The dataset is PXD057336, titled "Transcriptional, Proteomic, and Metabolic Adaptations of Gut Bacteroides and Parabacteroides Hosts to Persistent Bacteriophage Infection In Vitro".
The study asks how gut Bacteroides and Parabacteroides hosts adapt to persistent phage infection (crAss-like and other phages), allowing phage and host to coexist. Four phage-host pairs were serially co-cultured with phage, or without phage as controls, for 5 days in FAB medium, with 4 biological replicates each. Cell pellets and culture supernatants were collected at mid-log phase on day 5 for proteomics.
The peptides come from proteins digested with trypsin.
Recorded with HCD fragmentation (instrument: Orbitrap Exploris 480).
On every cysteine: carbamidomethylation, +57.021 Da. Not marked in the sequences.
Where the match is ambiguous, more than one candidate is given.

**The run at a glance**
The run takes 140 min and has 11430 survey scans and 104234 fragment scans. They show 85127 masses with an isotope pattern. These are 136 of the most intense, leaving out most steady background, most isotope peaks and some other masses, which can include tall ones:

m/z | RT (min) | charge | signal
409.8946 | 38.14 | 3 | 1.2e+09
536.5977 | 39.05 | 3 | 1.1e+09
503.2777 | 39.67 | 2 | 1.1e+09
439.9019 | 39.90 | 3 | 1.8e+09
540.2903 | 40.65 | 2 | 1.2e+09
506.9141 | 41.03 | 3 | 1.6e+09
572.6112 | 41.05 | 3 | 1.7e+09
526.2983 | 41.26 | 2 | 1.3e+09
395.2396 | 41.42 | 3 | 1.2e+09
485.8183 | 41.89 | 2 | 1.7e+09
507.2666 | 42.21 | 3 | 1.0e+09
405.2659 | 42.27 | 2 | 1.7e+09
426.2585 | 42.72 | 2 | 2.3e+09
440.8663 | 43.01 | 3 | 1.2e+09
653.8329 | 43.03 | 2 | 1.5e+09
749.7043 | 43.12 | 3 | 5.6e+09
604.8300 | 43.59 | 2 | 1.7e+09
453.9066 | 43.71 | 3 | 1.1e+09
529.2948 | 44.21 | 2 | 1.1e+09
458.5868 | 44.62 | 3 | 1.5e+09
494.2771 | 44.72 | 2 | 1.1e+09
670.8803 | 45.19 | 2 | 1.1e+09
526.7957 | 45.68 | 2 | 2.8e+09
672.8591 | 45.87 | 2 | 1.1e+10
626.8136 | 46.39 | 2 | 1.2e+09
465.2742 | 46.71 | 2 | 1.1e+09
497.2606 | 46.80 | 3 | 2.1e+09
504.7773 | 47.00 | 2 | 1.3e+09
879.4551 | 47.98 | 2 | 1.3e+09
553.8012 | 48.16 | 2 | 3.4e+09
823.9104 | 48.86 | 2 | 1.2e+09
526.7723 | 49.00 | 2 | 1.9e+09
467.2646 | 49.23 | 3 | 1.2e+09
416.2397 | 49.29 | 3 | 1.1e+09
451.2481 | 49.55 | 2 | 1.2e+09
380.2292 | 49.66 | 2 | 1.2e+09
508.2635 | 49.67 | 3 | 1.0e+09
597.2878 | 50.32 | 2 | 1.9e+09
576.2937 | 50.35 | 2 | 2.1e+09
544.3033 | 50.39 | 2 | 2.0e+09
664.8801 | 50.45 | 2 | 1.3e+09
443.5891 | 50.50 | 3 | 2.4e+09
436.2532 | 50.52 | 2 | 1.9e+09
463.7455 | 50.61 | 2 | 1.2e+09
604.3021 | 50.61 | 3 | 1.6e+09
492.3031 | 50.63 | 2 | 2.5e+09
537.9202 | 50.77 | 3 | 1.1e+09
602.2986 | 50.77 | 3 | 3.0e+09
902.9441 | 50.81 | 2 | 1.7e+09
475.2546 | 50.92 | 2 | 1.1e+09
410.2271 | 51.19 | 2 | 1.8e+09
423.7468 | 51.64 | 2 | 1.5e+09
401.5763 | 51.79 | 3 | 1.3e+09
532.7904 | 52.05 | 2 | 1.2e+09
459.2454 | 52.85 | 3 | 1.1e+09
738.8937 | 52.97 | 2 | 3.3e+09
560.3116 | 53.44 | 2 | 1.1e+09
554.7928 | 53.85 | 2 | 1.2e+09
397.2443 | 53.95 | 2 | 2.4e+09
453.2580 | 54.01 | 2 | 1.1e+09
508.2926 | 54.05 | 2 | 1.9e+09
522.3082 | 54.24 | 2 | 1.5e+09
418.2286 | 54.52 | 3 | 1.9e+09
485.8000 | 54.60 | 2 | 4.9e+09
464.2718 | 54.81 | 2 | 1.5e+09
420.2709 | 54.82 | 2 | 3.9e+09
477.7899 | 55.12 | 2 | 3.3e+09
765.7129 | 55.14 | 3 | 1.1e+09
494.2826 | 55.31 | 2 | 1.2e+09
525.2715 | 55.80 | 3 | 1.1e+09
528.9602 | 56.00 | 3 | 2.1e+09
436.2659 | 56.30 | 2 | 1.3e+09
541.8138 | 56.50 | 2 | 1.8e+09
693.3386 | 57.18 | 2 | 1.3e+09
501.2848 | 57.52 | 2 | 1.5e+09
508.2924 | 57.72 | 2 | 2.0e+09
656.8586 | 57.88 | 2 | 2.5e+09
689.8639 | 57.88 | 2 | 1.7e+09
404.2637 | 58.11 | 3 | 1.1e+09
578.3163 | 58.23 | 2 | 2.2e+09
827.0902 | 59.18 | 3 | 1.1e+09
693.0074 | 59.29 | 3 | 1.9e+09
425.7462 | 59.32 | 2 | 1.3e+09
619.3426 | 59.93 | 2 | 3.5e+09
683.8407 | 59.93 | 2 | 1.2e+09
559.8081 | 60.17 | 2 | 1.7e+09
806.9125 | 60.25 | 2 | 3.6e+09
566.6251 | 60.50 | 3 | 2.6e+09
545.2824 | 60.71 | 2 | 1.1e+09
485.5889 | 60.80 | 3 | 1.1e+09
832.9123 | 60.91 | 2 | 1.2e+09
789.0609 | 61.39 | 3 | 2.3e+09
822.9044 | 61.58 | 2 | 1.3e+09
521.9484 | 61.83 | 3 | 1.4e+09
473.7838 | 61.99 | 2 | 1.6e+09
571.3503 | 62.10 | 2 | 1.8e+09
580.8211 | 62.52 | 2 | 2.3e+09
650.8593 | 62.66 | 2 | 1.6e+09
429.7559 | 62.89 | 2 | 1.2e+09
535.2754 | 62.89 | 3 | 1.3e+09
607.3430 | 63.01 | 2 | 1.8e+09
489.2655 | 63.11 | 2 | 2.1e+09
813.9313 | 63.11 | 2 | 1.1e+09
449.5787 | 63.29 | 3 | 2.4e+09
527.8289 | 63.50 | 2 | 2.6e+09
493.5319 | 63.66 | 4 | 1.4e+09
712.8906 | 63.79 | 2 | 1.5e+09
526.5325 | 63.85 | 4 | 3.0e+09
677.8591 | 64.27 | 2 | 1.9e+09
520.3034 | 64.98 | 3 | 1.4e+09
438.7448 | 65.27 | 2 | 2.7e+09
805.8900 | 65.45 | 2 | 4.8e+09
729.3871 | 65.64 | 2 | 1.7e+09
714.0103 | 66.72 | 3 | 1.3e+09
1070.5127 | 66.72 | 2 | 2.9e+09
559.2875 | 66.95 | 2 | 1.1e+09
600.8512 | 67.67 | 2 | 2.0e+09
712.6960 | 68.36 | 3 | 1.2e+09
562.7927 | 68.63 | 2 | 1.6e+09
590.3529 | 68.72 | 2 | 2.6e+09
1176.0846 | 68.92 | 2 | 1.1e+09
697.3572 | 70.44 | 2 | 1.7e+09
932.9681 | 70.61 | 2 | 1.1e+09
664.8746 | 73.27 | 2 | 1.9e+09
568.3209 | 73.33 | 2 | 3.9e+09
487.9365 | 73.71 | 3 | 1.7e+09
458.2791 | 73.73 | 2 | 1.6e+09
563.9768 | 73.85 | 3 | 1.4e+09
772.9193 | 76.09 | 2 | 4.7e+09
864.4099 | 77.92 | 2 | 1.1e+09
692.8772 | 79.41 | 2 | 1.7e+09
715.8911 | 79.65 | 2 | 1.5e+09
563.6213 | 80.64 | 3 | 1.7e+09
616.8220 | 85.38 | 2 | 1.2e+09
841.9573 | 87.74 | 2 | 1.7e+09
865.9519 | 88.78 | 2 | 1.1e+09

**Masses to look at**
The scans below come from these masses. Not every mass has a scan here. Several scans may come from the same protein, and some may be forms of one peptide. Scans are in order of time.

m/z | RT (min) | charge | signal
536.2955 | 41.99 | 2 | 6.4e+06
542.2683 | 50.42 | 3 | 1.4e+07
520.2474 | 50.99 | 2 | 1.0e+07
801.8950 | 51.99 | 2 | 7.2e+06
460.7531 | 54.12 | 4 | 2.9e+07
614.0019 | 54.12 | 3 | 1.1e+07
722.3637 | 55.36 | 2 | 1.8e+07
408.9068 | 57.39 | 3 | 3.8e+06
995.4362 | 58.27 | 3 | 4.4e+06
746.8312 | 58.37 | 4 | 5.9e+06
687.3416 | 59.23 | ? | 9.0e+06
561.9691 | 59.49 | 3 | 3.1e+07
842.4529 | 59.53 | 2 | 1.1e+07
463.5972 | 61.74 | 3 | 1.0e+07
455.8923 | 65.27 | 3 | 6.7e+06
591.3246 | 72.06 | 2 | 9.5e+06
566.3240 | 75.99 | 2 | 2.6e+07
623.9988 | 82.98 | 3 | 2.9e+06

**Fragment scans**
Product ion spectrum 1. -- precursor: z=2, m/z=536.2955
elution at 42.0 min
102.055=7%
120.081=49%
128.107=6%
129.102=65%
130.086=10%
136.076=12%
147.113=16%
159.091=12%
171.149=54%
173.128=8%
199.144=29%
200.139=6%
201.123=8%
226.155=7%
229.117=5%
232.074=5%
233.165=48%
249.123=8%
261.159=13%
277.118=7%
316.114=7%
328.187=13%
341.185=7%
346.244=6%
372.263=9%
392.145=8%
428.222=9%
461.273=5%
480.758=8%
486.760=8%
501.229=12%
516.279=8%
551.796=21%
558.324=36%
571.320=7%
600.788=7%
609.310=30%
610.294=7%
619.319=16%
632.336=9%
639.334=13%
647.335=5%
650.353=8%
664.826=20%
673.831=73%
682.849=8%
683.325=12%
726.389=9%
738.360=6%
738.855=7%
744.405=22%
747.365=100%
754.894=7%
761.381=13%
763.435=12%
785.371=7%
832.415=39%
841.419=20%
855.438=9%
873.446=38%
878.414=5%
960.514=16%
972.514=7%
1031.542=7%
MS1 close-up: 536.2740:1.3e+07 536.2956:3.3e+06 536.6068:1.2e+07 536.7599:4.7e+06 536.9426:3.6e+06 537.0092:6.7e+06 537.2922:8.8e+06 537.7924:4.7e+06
Labelled peaks: 147.113 y1 +K | 346.244 y3 +KA | 461.273 y4 +D | 558.324 y5 +P | 744.405 y6 +W | 873.446 y7 +E | 972.514 y8 +V | 486.760 y8^2 | 199.144 b2 +VV | 328.187 b3 +E | 129.102 y1-H2O | 130.086 y1-NH3 | 200.139 y2-H2O | 201.123 y2-NH3 | 726.389 y6-H2O | 855.438 y7-H2O | 428.222 y7-H2O^2 | 171.149 a2 | 341.185 int PDK | 102.055 immonium E | 159.091 immonium W
Proposed sequence: VVEWPDKAK, probability 0.99
Likely co-fragmented peptide: IFEDAAKAEERAEK (3+), giving 261.159 b2 | 632.336 y5 | 761.381 y6 | 832.415 y7 | 960.514 y8 | 1031.542 y9

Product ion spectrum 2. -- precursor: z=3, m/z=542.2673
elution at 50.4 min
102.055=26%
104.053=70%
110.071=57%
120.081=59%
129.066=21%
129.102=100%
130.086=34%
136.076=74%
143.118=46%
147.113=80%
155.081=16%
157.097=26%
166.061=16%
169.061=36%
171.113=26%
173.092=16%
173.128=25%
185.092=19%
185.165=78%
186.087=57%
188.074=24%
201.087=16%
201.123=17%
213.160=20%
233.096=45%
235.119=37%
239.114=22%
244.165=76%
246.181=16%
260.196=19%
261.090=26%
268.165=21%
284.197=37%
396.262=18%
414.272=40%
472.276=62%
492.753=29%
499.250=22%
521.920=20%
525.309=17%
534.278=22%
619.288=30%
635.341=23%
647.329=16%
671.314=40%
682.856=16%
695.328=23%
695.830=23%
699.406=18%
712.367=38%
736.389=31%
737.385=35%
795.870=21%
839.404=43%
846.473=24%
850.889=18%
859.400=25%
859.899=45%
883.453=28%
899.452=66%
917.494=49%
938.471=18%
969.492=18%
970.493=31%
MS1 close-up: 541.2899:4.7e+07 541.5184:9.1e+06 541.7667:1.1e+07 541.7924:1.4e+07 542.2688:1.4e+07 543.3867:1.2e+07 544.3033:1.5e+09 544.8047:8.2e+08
Labelled peaks: 147.113 y1 +K | 244.165 y2 +P | 682.856 y12^2 | 261.090 b2 +ME | 129.102 y1-H2O | 130.086 y1-NH3 | 284.197 y5-NH3^2 | 233.096 a2 | 102.055 immonium E | 104.053 immonium M | 136.076 immonium Y
Proposed sequence: MEAENDSTYIKVPK, probability 0.90

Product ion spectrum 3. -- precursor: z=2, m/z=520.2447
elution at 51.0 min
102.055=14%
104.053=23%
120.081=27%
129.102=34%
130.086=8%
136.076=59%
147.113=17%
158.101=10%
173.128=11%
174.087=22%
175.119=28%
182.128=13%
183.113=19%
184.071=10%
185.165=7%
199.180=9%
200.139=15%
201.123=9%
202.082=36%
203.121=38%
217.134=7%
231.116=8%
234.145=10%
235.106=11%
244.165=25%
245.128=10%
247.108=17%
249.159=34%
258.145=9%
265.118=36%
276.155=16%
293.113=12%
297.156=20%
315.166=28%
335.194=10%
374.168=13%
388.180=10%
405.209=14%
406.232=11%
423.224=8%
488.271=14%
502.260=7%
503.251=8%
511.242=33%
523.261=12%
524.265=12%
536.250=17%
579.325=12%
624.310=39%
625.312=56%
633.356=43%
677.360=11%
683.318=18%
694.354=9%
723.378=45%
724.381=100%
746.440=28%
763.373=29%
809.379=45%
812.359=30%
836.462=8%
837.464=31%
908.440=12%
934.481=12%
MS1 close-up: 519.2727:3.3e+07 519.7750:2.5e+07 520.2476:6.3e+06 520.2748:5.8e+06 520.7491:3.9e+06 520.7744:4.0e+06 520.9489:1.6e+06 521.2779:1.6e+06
Labelled peaks: 175.119 y1 +R | 405.209 y3 +TE | 536.250 y4 +M | 683.318 y5 +F | 812.359 y6 +E | 388.180 y3-NH3 | 200.139 a2 | 511.242 precursor-H2O^2 | 102.055 immonium E | 104.053 immonium M | 120.081 immonium F
Proposed sequence: QVEFMTER, probability 0.80; else MVDDGALYR, probability 0.05
More than one sequence is compatible with the scan.
Likely co-fragmented peptide: EYLLNATSK (2+), giving 147.113 y1 | 234.145 y2 | 293.113 b2 | 335.194 y3 | 406.232 y4 | 633.356 y6 | 746.440 y7

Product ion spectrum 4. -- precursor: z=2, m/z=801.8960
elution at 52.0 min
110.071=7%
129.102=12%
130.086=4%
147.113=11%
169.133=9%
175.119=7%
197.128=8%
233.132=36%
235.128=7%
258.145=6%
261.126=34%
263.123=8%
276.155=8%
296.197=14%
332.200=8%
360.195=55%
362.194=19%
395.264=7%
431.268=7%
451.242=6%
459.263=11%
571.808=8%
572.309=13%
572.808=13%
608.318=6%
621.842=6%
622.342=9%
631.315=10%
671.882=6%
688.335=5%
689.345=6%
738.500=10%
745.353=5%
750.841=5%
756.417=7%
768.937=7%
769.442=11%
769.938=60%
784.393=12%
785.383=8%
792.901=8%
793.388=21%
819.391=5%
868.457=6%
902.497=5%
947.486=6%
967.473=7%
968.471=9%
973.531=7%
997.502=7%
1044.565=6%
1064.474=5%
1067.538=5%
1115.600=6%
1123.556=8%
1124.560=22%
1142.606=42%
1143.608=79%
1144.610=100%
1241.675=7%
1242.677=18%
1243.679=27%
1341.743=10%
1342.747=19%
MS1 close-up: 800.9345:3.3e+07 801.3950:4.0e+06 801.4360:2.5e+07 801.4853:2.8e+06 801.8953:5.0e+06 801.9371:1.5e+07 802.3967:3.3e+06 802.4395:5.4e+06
Labelled peaks: 175.119 y1 +R | 608.318 y5 | 967.473 y8 +EMV | 1123.556 y10 +GV | 110.071 immonium H | 968.471 y8 iso1 | 1124.560 y10 iso1
Proposed sequence: LNNHGVEMVGTFQR as its M+1 isotope, probability 0.25; else LNN[+0.9840]HGVEMVGTFQR, probability 0.20; else LN[+0.9840]NHGVEMVGTFQR, probability 0.05
The 1 Da shift has two readings: isotope or deamidation.

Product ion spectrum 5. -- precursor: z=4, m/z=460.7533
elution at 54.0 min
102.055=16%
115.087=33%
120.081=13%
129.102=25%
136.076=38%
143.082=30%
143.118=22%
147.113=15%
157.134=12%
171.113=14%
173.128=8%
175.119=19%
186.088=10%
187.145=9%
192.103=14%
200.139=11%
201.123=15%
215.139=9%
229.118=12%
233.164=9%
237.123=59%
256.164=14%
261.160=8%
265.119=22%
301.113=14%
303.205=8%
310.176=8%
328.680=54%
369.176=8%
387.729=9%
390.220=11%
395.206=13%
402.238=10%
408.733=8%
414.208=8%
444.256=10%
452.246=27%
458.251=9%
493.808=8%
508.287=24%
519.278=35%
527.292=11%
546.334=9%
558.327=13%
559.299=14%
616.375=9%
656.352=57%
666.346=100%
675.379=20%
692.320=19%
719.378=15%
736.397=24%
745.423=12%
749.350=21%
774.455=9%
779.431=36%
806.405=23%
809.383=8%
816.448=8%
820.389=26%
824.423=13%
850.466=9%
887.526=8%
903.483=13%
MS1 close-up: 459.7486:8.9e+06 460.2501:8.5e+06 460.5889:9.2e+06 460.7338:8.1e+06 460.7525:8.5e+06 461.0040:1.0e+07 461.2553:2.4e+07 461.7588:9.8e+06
Labelled peaks: 175.119 y1 +R | 616.375 y5 | 745.423 y6 +E | 816.448 y7 +A | 408.733 y7^2 | 903.483 y8 +S | 452.246 y8^2 | 143.082 b2 +AA | 414.208 b4 +DR | 527.292 b5 +I | 824.423 b8 +PAE | 806.405 b8-H2O | 115.087 a2 | 102.055 immonium E
Proposed sequence: AADRIPAEISAEEIAKR, probability 0.99
Likely co-fragmented peptide: AAIFSEVGK (2+), giving 147.113 y1 | 256.164 b3 | 519.278 y5 | 666.346 y6 | 779.431 y7 | 850.466 y8

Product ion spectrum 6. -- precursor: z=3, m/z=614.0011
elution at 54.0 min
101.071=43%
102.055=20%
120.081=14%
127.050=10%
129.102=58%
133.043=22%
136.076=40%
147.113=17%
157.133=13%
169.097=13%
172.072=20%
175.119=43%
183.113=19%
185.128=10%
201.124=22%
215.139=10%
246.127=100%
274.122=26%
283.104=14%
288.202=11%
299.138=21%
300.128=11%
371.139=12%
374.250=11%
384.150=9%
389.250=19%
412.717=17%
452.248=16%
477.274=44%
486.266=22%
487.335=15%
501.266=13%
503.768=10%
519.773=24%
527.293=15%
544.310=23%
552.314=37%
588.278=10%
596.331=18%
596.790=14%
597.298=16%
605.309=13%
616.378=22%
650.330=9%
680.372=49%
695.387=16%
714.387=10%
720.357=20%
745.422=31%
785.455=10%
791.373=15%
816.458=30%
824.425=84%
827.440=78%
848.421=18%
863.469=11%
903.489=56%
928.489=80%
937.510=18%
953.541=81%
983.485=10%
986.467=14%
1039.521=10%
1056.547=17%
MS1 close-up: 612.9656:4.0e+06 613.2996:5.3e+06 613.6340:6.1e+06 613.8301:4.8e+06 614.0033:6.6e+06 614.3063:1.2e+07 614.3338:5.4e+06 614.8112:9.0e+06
The same neutral mass as scan 5, in a different charge state and at about the same time. Recurring here: that scan's b5, b8, y1, y5, y6, y7, y8 and y8^2.
Labelled peaks: 175.119 y1 +R | 374.250 y3 +AK | 487.335 y4 +I | 616.378 y5 +E | 745.422 y6 +E | 816.458 y7 +A | 903.489 y8 +S | 452.248 y8^2 | 527.293 b5 | 695.387 b7 +PA | 824.425 b8 +E | 412.717 b8^2 | 937.510 b9 +I | 503.768 b10-H2O^2 | 102.055 immonium E
Proposed sequence: AADRIPAEISAEEIAKR, probability 0.99
Likely co-fragmented peptide: GNQTFQYTIR (2+), giving 172.072 b2 | 288.202 y2 | 300.128 b3 | 389.250 y3 | 552.314 y4 | 680.372 y5 | 827.440 y6 | 928.489 y7 | 1056.547 y8

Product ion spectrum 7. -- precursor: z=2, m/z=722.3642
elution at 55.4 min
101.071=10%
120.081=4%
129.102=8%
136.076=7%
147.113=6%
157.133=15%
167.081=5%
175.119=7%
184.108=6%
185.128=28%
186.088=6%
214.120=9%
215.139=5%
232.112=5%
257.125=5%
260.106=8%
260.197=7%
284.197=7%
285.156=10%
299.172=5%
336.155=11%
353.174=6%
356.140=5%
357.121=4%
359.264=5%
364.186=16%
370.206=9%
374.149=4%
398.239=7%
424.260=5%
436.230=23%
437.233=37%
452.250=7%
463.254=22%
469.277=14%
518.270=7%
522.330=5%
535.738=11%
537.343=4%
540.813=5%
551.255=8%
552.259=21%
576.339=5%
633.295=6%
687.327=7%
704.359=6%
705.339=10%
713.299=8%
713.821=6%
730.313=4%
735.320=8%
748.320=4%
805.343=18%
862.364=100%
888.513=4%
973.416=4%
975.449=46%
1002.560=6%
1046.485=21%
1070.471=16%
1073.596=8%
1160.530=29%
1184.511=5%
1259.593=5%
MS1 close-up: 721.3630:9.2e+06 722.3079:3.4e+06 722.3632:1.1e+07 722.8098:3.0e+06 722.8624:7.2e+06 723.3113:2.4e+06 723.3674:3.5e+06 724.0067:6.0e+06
Labelled peaks: 175.119 y1 +R | 518.270 y5 | 633.295 y6 +D | 748.320 y7 +D | 805.343 y8 +G | 862.364 y9 +G | 975.449 y10 +L | 1046.485 y11 +A | 1160.530 y12 +N | 1259.593 y13 +V | 185.128 b2 +AL | 284.197 b3 +V | 398.239 b4 +N | 469.277 b5 +A | 730.313 y7-H2O | 452.250 b5-NH3 | 157.133 a2 | 186.088 int NA | 214.120 int VN | 285.156 int VNA | 299.172 int NAL
Proposed sequence: ALVNALGGDDNAGTR, probability 0.99
Likely co-fragmented peptide: QMNPGWEQHPGY (2+), giving 260.106 b2 | 336.155 y3 | 374.149 b3 | 973.416 y8 | 1070.471 y9 | 1184.511 y10

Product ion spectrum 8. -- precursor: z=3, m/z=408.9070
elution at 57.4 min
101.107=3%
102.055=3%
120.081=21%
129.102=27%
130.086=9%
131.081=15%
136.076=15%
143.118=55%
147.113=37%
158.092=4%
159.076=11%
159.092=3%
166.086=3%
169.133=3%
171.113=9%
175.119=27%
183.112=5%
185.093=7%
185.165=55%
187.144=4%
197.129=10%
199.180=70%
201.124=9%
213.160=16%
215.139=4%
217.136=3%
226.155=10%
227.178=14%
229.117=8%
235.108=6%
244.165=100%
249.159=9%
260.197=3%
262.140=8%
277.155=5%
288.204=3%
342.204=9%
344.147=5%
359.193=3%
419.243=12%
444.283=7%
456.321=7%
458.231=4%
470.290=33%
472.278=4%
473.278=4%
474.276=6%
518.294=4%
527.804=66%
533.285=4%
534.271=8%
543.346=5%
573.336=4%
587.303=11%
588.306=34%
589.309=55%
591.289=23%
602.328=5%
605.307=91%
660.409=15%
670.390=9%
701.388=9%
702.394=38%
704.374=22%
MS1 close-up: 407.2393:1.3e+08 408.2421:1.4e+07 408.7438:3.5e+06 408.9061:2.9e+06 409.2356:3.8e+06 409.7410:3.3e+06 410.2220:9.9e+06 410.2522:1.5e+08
Labelled peaks: 175.119 y1 +R | 573.336 y5 | 670.390 y6 +P | 470.290 y8^2 +LR | 527.804 y9^2 +D | 171.113 b2 +GI | 158.092 y1-NH3 | 143.118 a2 | 102.055 immonium E
Proposed sequence: GIDLRPVEAVR, probability 0.99

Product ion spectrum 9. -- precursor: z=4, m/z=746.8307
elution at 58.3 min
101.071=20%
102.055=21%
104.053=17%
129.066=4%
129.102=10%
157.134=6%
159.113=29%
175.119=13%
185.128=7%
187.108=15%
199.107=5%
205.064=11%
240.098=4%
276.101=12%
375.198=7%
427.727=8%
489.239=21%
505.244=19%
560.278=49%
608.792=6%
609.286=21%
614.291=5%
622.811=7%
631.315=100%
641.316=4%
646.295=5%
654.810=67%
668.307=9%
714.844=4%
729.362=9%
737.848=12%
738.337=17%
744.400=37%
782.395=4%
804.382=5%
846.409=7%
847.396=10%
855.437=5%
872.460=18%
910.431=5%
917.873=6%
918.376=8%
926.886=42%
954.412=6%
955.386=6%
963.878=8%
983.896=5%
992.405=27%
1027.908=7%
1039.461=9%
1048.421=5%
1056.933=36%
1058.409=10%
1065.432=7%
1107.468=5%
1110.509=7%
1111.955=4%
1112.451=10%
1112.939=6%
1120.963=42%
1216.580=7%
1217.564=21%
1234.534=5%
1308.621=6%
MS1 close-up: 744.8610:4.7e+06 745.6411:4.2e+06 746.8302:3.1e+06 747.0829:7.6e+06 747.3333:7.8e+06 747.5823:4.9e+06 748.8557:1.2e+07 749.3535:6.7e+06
Labelled peaks: 175.119 y1 +R | 375.198 y3 +AE | 489.239 y4 +N | 560.278 y5 +A | 631.315 y6 +A | 744.400 y7 +I | 872.460 y8 +Q | 187.108 b2 +SV | 1039.461 b9 | 926.886 b16^2 | 992.405 b17^2 +M | 1056.933 b18^2 +E | 1120.963 b19^2 +Q | 614.291 y6-NH3 | 855.437 y8-NH3 | 427.727 y8-H2O^2 | 917.873 b16-H2O^2 | 918.376 b16-NH3^2 | 983.896 b17-NH3^2 | 1048.421 b18-NH3^2 | 1111.955 b19-H2O^2 | 1112.451 b19-NH3^2 | 159.113 a2 | 157.134 int IA-CO | 185.128 int IA | 101.071 immonium Q | 102.055 immonium E | 104.053 immonium M
Proposed sequence: SVSETKYEDLCDHSSNMEQIAANAER, probability 0.90

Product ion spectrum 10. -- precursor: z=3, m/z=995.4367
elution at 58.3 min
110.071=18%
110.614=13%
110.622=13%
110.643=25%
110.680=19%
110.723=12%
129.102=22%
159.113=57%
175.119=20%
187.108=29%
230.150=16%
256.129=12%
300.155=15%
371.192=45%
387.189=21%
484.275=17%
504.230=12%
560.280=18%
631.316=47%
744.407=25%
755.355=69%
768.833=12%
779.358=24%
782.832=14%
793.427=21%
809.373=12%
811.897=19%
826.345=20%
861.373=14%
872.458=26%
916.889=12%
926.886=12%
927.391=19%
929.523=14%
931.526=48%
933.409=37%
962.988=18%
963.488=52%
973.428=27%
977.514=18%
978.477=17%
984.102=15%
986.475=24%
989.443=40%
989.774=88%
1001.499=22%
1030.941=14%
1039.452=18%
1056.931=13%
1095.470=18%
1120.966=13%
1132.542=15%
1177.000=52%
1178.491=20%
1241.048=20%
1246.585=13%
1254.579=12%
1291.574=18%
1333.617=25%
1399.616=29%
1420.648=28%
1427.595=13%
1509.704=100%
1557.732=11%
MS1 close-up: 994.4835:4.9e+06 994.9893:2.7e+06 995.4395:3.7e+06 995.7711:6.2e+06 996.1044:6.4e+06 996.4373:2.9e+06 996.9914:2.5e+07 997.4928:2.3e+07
The same neutral mass as scan 9, at another charge and at about the same time. Shared peaks include that scan's b16^2, b18^2, b19^2, y1, y5, y6, y7 and y8.
Labelled peaks: 175.119 y1 +R | 560.280 y5 | 631.316 y6 +A | 744.407 y7 +I | 872.458 y8 +Q | 1001.499 y9 +E | 1132.542 y10 +M | 1246.585 y11 +N | 1333.617 y12 +S | 1420.648 y13 +S | 779.358 y14^2 +H | 916.889 y16^2 +CD | 973.428 y17^2 +L | 1030.941 y18^2 +D | 1095.470 y19^2 +E | 1177.000 y20^2 +Y | 1241.048 y21^2 +K | 1291.574 y22^2 +T | 1399.616 y24^2 +SE | 933.409 y24^3 | 187.108 b2 +SV | 504.230 b5 +SET | 1039.452 b9 | 1427.595 b12 +LCD | 782.832 b13^2 +H | 826.345 b14^2 +S | 926.886 b16^2 +SN | 1056.931 b18^2 +ME | 1120.966 b19^2 +Q | 256.129 b3-H2O | 159.113 a2 | 989.443 precursor-H2O^3 | 989.774 precursor-NH3^3 | 230.150 int TK | 371.192 int EQI | 110.071 immonium H | 927.391 b16^2 iso1
Proposed sequence: SVSETKYEDLCDHSSNMEQIAANAER, probability 0.99

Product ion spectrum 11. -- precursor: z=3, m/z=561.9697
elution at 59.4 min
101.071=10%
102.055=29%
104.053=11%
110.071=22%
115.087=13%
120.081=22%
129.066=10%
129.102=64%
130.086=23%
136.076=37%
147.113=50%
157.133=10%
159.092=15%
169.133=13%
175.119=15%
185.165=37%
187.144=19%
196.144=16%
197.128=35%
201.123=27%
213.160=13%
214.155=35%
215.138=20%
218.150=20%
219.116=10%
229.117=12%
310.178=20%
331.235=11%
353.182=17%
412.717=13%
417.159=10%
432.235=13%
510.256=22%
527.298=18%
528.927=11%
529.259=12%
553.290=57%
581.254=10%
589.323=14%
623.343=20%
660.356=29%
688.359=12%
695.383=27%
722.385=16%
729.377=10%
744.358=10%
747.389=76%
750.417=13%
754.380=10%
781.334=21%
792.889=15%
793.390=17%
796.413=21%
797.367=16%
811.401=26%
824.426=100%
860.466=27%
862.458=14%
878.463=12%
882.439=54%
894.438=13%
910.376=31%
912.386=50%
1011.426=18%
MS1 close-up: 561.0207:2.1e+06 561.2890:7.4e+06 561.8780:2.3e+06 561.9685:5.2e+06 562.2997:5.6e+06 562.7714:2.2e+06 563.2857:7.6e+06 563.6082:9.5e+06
Compared with scan 6, this peptide measures about 156.09 Da lighter. Shared peaks include scan 6's b5, b7, b8 and b8^2. Shifted by that mass: that scan's y3 to 218.150 (y2 here), y4 to 331.235 (y3 here), y6 to 589.323 (y5 here), y7 to 660.356 (y6 here), y8 to 747.389 (y7 here).
Labelled peaks: 147.113 y1 +K | 218.150 y2 +A | 331.235 y3 +I | 589.323 y5 +EE | 660.356 y6 +A | 747.389 y7 +S | 860.466 y8 +I | 527.298 b5 | 695.383 b7 +PA | 824.426 b8 +E | 412.717 b8^2 | 129.102 y1-H2O | 130.086 y1-NH3 | 201.123 y2-NH3 | 729.377 y7-H2O | 115.087 a2 | 417.159 int SAEE | 102.055 immonium E
Proposed sequence: AADRIPAEISAEEIAK, probability 0.99

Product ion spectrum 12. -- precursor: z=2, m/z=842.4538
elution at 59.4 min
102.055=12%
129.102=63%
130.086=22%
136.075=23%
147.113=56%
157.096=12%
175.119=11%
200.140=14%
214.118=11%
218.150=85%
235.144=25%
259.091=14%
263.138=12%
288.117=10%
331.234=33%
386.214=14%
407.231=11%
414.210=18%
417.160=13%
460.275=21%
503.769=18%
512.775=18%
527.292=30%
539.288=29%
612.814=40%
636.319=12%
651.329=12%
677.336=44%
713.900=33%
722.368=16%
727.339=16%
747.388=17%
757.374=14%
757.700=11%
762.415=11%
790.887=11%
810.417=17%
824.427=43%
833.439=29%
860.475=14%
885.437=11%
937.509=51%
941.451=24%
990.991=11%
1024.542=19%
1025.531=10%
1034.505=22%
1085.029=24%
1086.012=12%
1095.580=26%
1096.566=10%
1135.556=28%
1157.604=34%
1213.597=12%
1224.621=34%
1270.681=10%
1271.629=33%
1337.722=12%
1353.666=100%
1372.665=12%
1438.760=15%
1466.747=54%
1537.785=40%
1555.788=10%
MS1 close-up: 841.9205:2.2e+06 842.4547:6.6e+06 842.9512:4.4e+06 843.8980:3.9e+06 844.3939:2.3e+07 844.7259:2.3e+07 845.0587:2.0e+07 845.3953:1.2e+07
The same neutral mass as scan 11, in a different charge state and at about the same time. Recurring here: scan 11's b5, b8, y1, y2, y3, y7 and y8.
Labelled peaks: 147.113 y1 +K | 218.150 y2 +A | 331.234 y3 +I | 460.275 y4 +E | 747.388 y7 +SAE | 860.475 y8 +I | 1157.604 y11 +PAE | 1270.681 y12 +I | 713.900 y13^2 +R | 414.210 b4 | 527.292 b5 +I | 824.427 b8 +PAE | 937.509 b9 +I | 1024.542 b10 +S | 512.775 b10^2 | 1095.580 b11 +A | 1224.621 b12 +E | 612.814 b12^2 | 1353.666 b13 +E | 677.336 b13^2 | 1466.747 b14 +I | 1537.785 b15 +A | 129.102 y1-H2O | 130.086 y1-NH3 | 200.140 y2-H2O | 503.769 b10-H2O^2 | 539.288 b11-H2O^2 | 386.214 a4 | 1438.760 a14 | 833.439 precursor-H2O^2 | 259.091 int EE | 288.117 int SAE | 417.160 int SAEE | 102.055 immonium E
Proposed sequence: AADRIPAEISAEEIAK, probability 0.90

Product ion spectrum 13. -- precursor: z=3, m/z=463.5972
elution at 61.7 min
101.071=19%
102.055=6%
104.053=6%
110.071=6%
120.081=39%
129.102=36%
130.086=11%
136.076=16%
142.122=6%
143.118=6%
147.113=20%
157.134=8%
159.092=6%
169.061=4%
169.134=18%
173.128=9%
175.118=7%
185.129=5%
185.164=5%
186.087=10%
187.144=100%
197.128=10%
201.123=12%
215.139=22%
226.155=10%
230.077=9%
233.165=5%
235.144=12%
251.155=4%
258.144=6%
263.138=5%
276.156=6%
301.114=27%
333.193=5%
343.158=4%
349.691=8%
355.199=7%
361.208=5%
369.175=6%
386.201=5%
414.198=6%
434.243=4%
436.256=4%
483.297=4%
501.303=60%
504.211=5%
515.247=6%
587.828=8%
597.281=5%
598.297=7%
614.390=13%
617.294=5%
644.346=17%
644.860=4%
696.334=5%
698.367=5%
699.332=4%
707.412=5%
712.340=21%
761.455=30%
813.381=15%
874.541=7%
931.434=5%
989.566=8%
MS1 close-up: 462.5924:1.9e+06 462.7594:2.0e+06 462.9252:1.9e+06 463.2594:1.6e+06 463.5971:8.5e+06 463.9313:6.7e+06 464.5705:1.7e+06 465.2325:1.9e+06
Labelled peaks: 147.113 y1 +K | 276.156 y2 +E | 501.303 y4 +PK | 251.155 y4^2 | 614.390 y5 +I | 761.455 y6 +F | 874.541 y7 +I | 989.566 y8 +D | 587.828 y10^2 +AN | 215.139 b2 +TL | 515.247 b5 +AND | 129.102 y1-H2O | 130.086 y1-NH3 | 258.144 y2-H2O | 483.297 y4-H2O | 197.128 b2-H2O | 187.144 a2 | 157.134 int LA-CO | 185.129 int LA | 186.087 int AN | 226.155 int PK | 230.077 int ND | 301.114 int AND | 355.199 int PKE | 414.198 int LAND | 102.055 immonium E | 120.081 immonium F
Proposed sequence: TLANDIFIPKEK, probability 0.99

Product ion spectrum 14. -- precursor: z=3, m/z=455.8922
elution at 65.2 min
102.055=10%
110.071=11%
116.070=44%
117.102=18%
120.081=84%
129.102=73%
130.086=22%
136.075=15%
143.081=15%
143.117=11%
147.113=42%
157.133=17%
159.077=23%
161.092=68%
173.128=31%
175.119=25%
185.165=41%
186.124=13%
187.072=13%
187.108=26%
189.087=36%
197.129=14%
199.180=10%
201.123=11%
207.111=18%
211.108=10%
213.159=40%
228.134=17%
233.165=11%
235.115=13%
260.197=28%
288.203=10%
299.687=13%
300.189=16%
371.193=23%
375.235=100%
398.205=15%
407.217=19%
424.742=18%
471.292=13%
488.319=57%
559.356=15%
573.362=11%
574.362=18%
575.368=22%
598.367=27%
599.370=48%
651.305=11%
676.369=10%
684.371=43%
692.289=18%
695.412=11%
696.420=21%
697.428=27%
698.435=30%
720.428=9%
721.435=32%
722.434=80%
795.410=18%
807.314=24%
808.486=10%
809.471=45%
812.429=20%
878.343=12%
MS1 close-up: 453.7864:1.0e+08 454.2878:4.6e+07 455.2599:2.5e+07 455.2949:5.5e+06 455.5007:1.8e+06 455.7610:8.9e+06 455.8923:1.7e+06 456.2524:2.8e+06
Labelled peaks: 175.119 y1 +R | 288.203 y2 +I | 375.235 y3 +S | 488.319 y4 +L | 559.356 y5 +A | 187.072 b2 +DA | 692.289 b6 | 807.314 b7 +D | 471.292 y4-NH3 | 159.077 a2 | 120.081 immonium F
Proposed sequence: DAKDFDDALSIR, probability 0.99

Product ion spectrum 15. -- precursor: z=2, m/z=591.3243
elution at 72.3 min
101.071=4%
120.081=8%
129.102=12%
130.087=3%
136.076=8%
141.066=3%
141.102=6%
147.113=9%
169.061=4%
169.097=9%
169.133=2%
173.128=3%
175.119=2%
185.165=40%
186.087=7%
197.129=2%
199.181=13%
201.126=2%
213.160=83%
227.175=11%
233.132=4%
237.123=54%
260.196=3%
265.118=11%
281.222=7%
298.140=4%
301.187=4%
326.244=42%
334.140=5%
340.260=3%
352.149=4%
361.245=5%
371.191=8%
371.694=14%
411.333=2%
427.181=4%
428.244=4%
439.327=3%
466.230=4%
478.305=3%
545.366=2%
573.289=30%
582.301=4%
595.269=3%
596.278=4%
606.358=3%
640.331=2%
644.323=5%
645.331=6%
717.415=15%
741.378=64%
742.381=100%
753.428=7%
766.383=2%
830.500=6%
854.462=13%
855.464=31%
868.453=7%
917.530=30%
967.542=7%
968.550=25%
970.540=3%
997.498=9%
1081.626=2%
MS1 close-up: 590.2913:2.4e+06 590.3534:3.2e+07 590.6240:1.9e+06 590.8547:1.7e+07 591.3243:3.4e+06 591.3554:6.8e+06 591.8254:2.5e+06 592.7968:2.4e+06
Labelled peaks: 147.113 y1 +K | 260.196 y2 +I | 361.245 y3 +T | 545.366 y5 +AI | 717.415 y7 +GD | 830.500 y8 +L | 917.530 y9 +S | 265.118 b2 +TY | 352.149 b3 +S | 129.102 y1-H2O | 130.087 y1-NH3 | 334.140 b3-H2O | 237.123 a2 | 136.076 immonium Y
Proposed sequence: TYSLGDAITIK, probability 0.99
Likely co-fragmented peptide: VLILPAPAEEK (2+), giving 213.160 b2 | 326.244 b3 | 439.327 b4 | 573.289 y5 | 644.323 y6 | 741.378 y7 | 854.462 y8 | 967.542 y9

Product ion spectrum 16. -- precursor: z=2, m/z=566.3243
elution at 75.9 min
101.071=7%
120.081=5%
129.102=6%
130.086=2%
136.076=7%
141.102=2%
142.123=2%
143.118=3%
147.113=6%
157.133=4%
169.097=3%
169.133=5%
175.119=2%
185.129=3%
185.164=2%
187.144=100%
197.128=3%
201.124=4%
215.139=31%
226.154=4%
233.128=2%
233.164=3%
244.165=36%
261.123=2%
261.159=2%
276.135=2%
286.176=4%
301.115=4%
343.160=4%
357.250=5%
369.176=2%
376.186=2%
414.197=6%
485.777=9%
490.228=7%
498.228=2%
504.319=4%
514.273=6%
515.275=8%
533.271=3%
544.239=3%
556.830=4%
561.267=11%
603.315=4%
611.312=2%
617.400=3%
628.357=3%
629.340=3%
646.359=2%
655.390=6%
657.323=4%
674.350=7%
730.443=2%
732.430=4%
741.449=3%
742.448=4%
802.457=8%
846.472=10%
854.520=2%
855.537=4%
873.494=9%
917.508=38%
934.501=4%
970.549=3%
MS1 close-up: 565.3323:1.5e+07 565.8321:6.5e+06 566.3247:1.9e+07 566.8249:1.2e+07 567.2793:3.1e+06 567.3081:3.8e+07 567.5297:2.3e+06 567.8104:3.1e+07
Against scan 13, the neutral mass is about 257.14 Da lighter. Shared peaks include that scan's b2 and y1. Moved by the same mass: that scan's y4 to 244.165 (y2 here), y5 to 357.250 (y3 here), y6 to 504.319 (y4 here), y7 to 617.400 (y5 here), y8 to 732.430 (y6 here).
Labelled peaks: 147.113 y1 +K | 244.165 y2 +P | 357.250 y3 +I | 504.319 y4 +F | 617.400 y5 +I | 732.430 y6 +D | 846.472 y7 +N | 917.508 y8 +A | 215.139 b2 +TL | 286.176 b3 +A | 129.102 y1-H2O | 130.086 y1-NH3 | 226.154 y2-H2O | 197.128 b2-H2O | 187.144 a2 | 157.133 int LA-CO | 185.129 int LA | 233.164 int IF-CO | 261.159 int IF | 301.115 int AND | 343.160 int NDI | 376.186 int DIF | 414.197 int LAND | 490.228 int NDIF | 120.081 immonium F
Proposed sequence: TLANDIFIPK, probability 0.99
Likely co-fragmented peptide: YPAFGNLVPR (2+), giving 175.119 y1 | 261.123 b2 | 655.390 y6 | 802.457 y7 | 873.494 y8 | 970.549 y9

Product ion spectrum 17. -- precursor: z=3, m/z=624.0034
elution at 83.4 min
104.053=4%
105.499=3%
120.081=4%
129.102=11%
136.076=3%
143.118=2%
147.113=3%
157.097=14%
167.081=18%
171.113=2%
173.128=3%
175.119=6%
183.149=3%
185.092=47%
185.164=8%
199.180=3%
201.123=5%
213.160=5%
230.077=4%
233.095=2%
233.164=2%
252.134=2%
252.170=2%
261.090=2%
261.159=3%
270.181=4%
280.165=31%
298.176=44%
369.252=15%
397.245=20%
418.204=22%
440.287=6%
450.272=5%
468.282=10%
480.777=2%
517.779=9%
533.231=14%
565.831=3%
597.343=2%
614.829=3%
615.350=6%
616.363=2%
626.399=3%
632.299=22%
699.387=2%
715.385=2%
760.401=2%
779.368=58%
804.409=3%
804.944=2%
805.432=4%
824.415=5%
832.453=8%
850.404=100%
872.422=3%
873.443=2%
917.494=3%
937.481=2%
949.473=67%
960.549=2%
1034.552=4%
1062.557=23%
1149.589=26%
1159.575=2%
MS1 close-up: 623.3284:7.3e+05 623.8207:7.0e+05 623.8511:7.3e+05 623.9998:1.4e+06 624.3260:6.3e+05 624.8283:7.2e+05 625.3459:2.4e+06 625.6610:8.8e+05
Labelled peaks: nothing assigned
Proposed sequence: no reliable match

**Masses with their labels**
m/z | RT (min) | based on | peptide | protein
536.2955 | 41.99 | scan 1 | VVEWPDKAK | rnr
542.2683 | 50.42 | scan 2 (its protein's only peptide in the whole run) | MEAENDSTYIKVPK | Uncharacterized protein (A0A412PA93) (rests on one peptide)
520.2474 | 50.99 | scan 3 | QVEFMTER (uncertain) | rnr, if the peptide is right
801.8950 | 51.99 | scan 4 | LNNHGVEMVGTFQR as its M+1 isotope (only a guess) | rnr, if the peptide is right
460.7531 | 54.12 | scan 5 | AADRIPAEISAEEIAKR | rnr
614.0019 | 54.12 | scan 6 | AADRIPAEISAEEIAKR | rnr
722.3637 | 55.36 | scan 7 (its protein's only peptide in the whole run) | ALVNALGGDDNAGTR | Susd and RagB outer membrane lipoprotein (A0A6N2UK23) (rests on one peptide)
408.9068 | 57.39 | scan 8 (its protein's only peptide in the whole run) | GIDLRPVEAVR | dinB (rests on one peptide)
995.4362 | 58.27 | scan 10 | SVSETKYEDLCDHSSNMEQIAANAER | rnr
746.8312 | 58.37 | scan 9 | SVSETKYEDLCDHSSNMEQIAANAER | rnr
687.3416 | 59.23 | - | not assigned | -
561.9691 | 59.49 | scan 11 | AADRIPAEISAEEIAK | rnr
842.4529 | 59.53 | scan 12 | AADRIPAEISAEEIAK | rnr
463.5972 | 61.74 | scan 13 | TLANDIFIPKEK | rnr
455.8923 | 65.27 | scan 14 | DAKDFDDALSIR | rnr
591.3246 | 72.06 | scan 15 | TYSLGDAITIK | rnr
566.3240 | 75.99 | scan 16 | TLANDIFIPK | rnr
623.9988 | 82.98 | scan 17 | not assigned | -

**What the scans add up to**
- Scans 1, 5, 6, 9, 10, 11, 12, 13, 14, 15 and 16: 8 peptides of Ribonuclease R (rnr, A0A415NB75, Bacteroides intestinalis). These scans cover residues 170-181, 195-203, 243-259, 274-285, 591-616 and 687-697 of its 714 residues. Scans 3 and 4 may belong here too.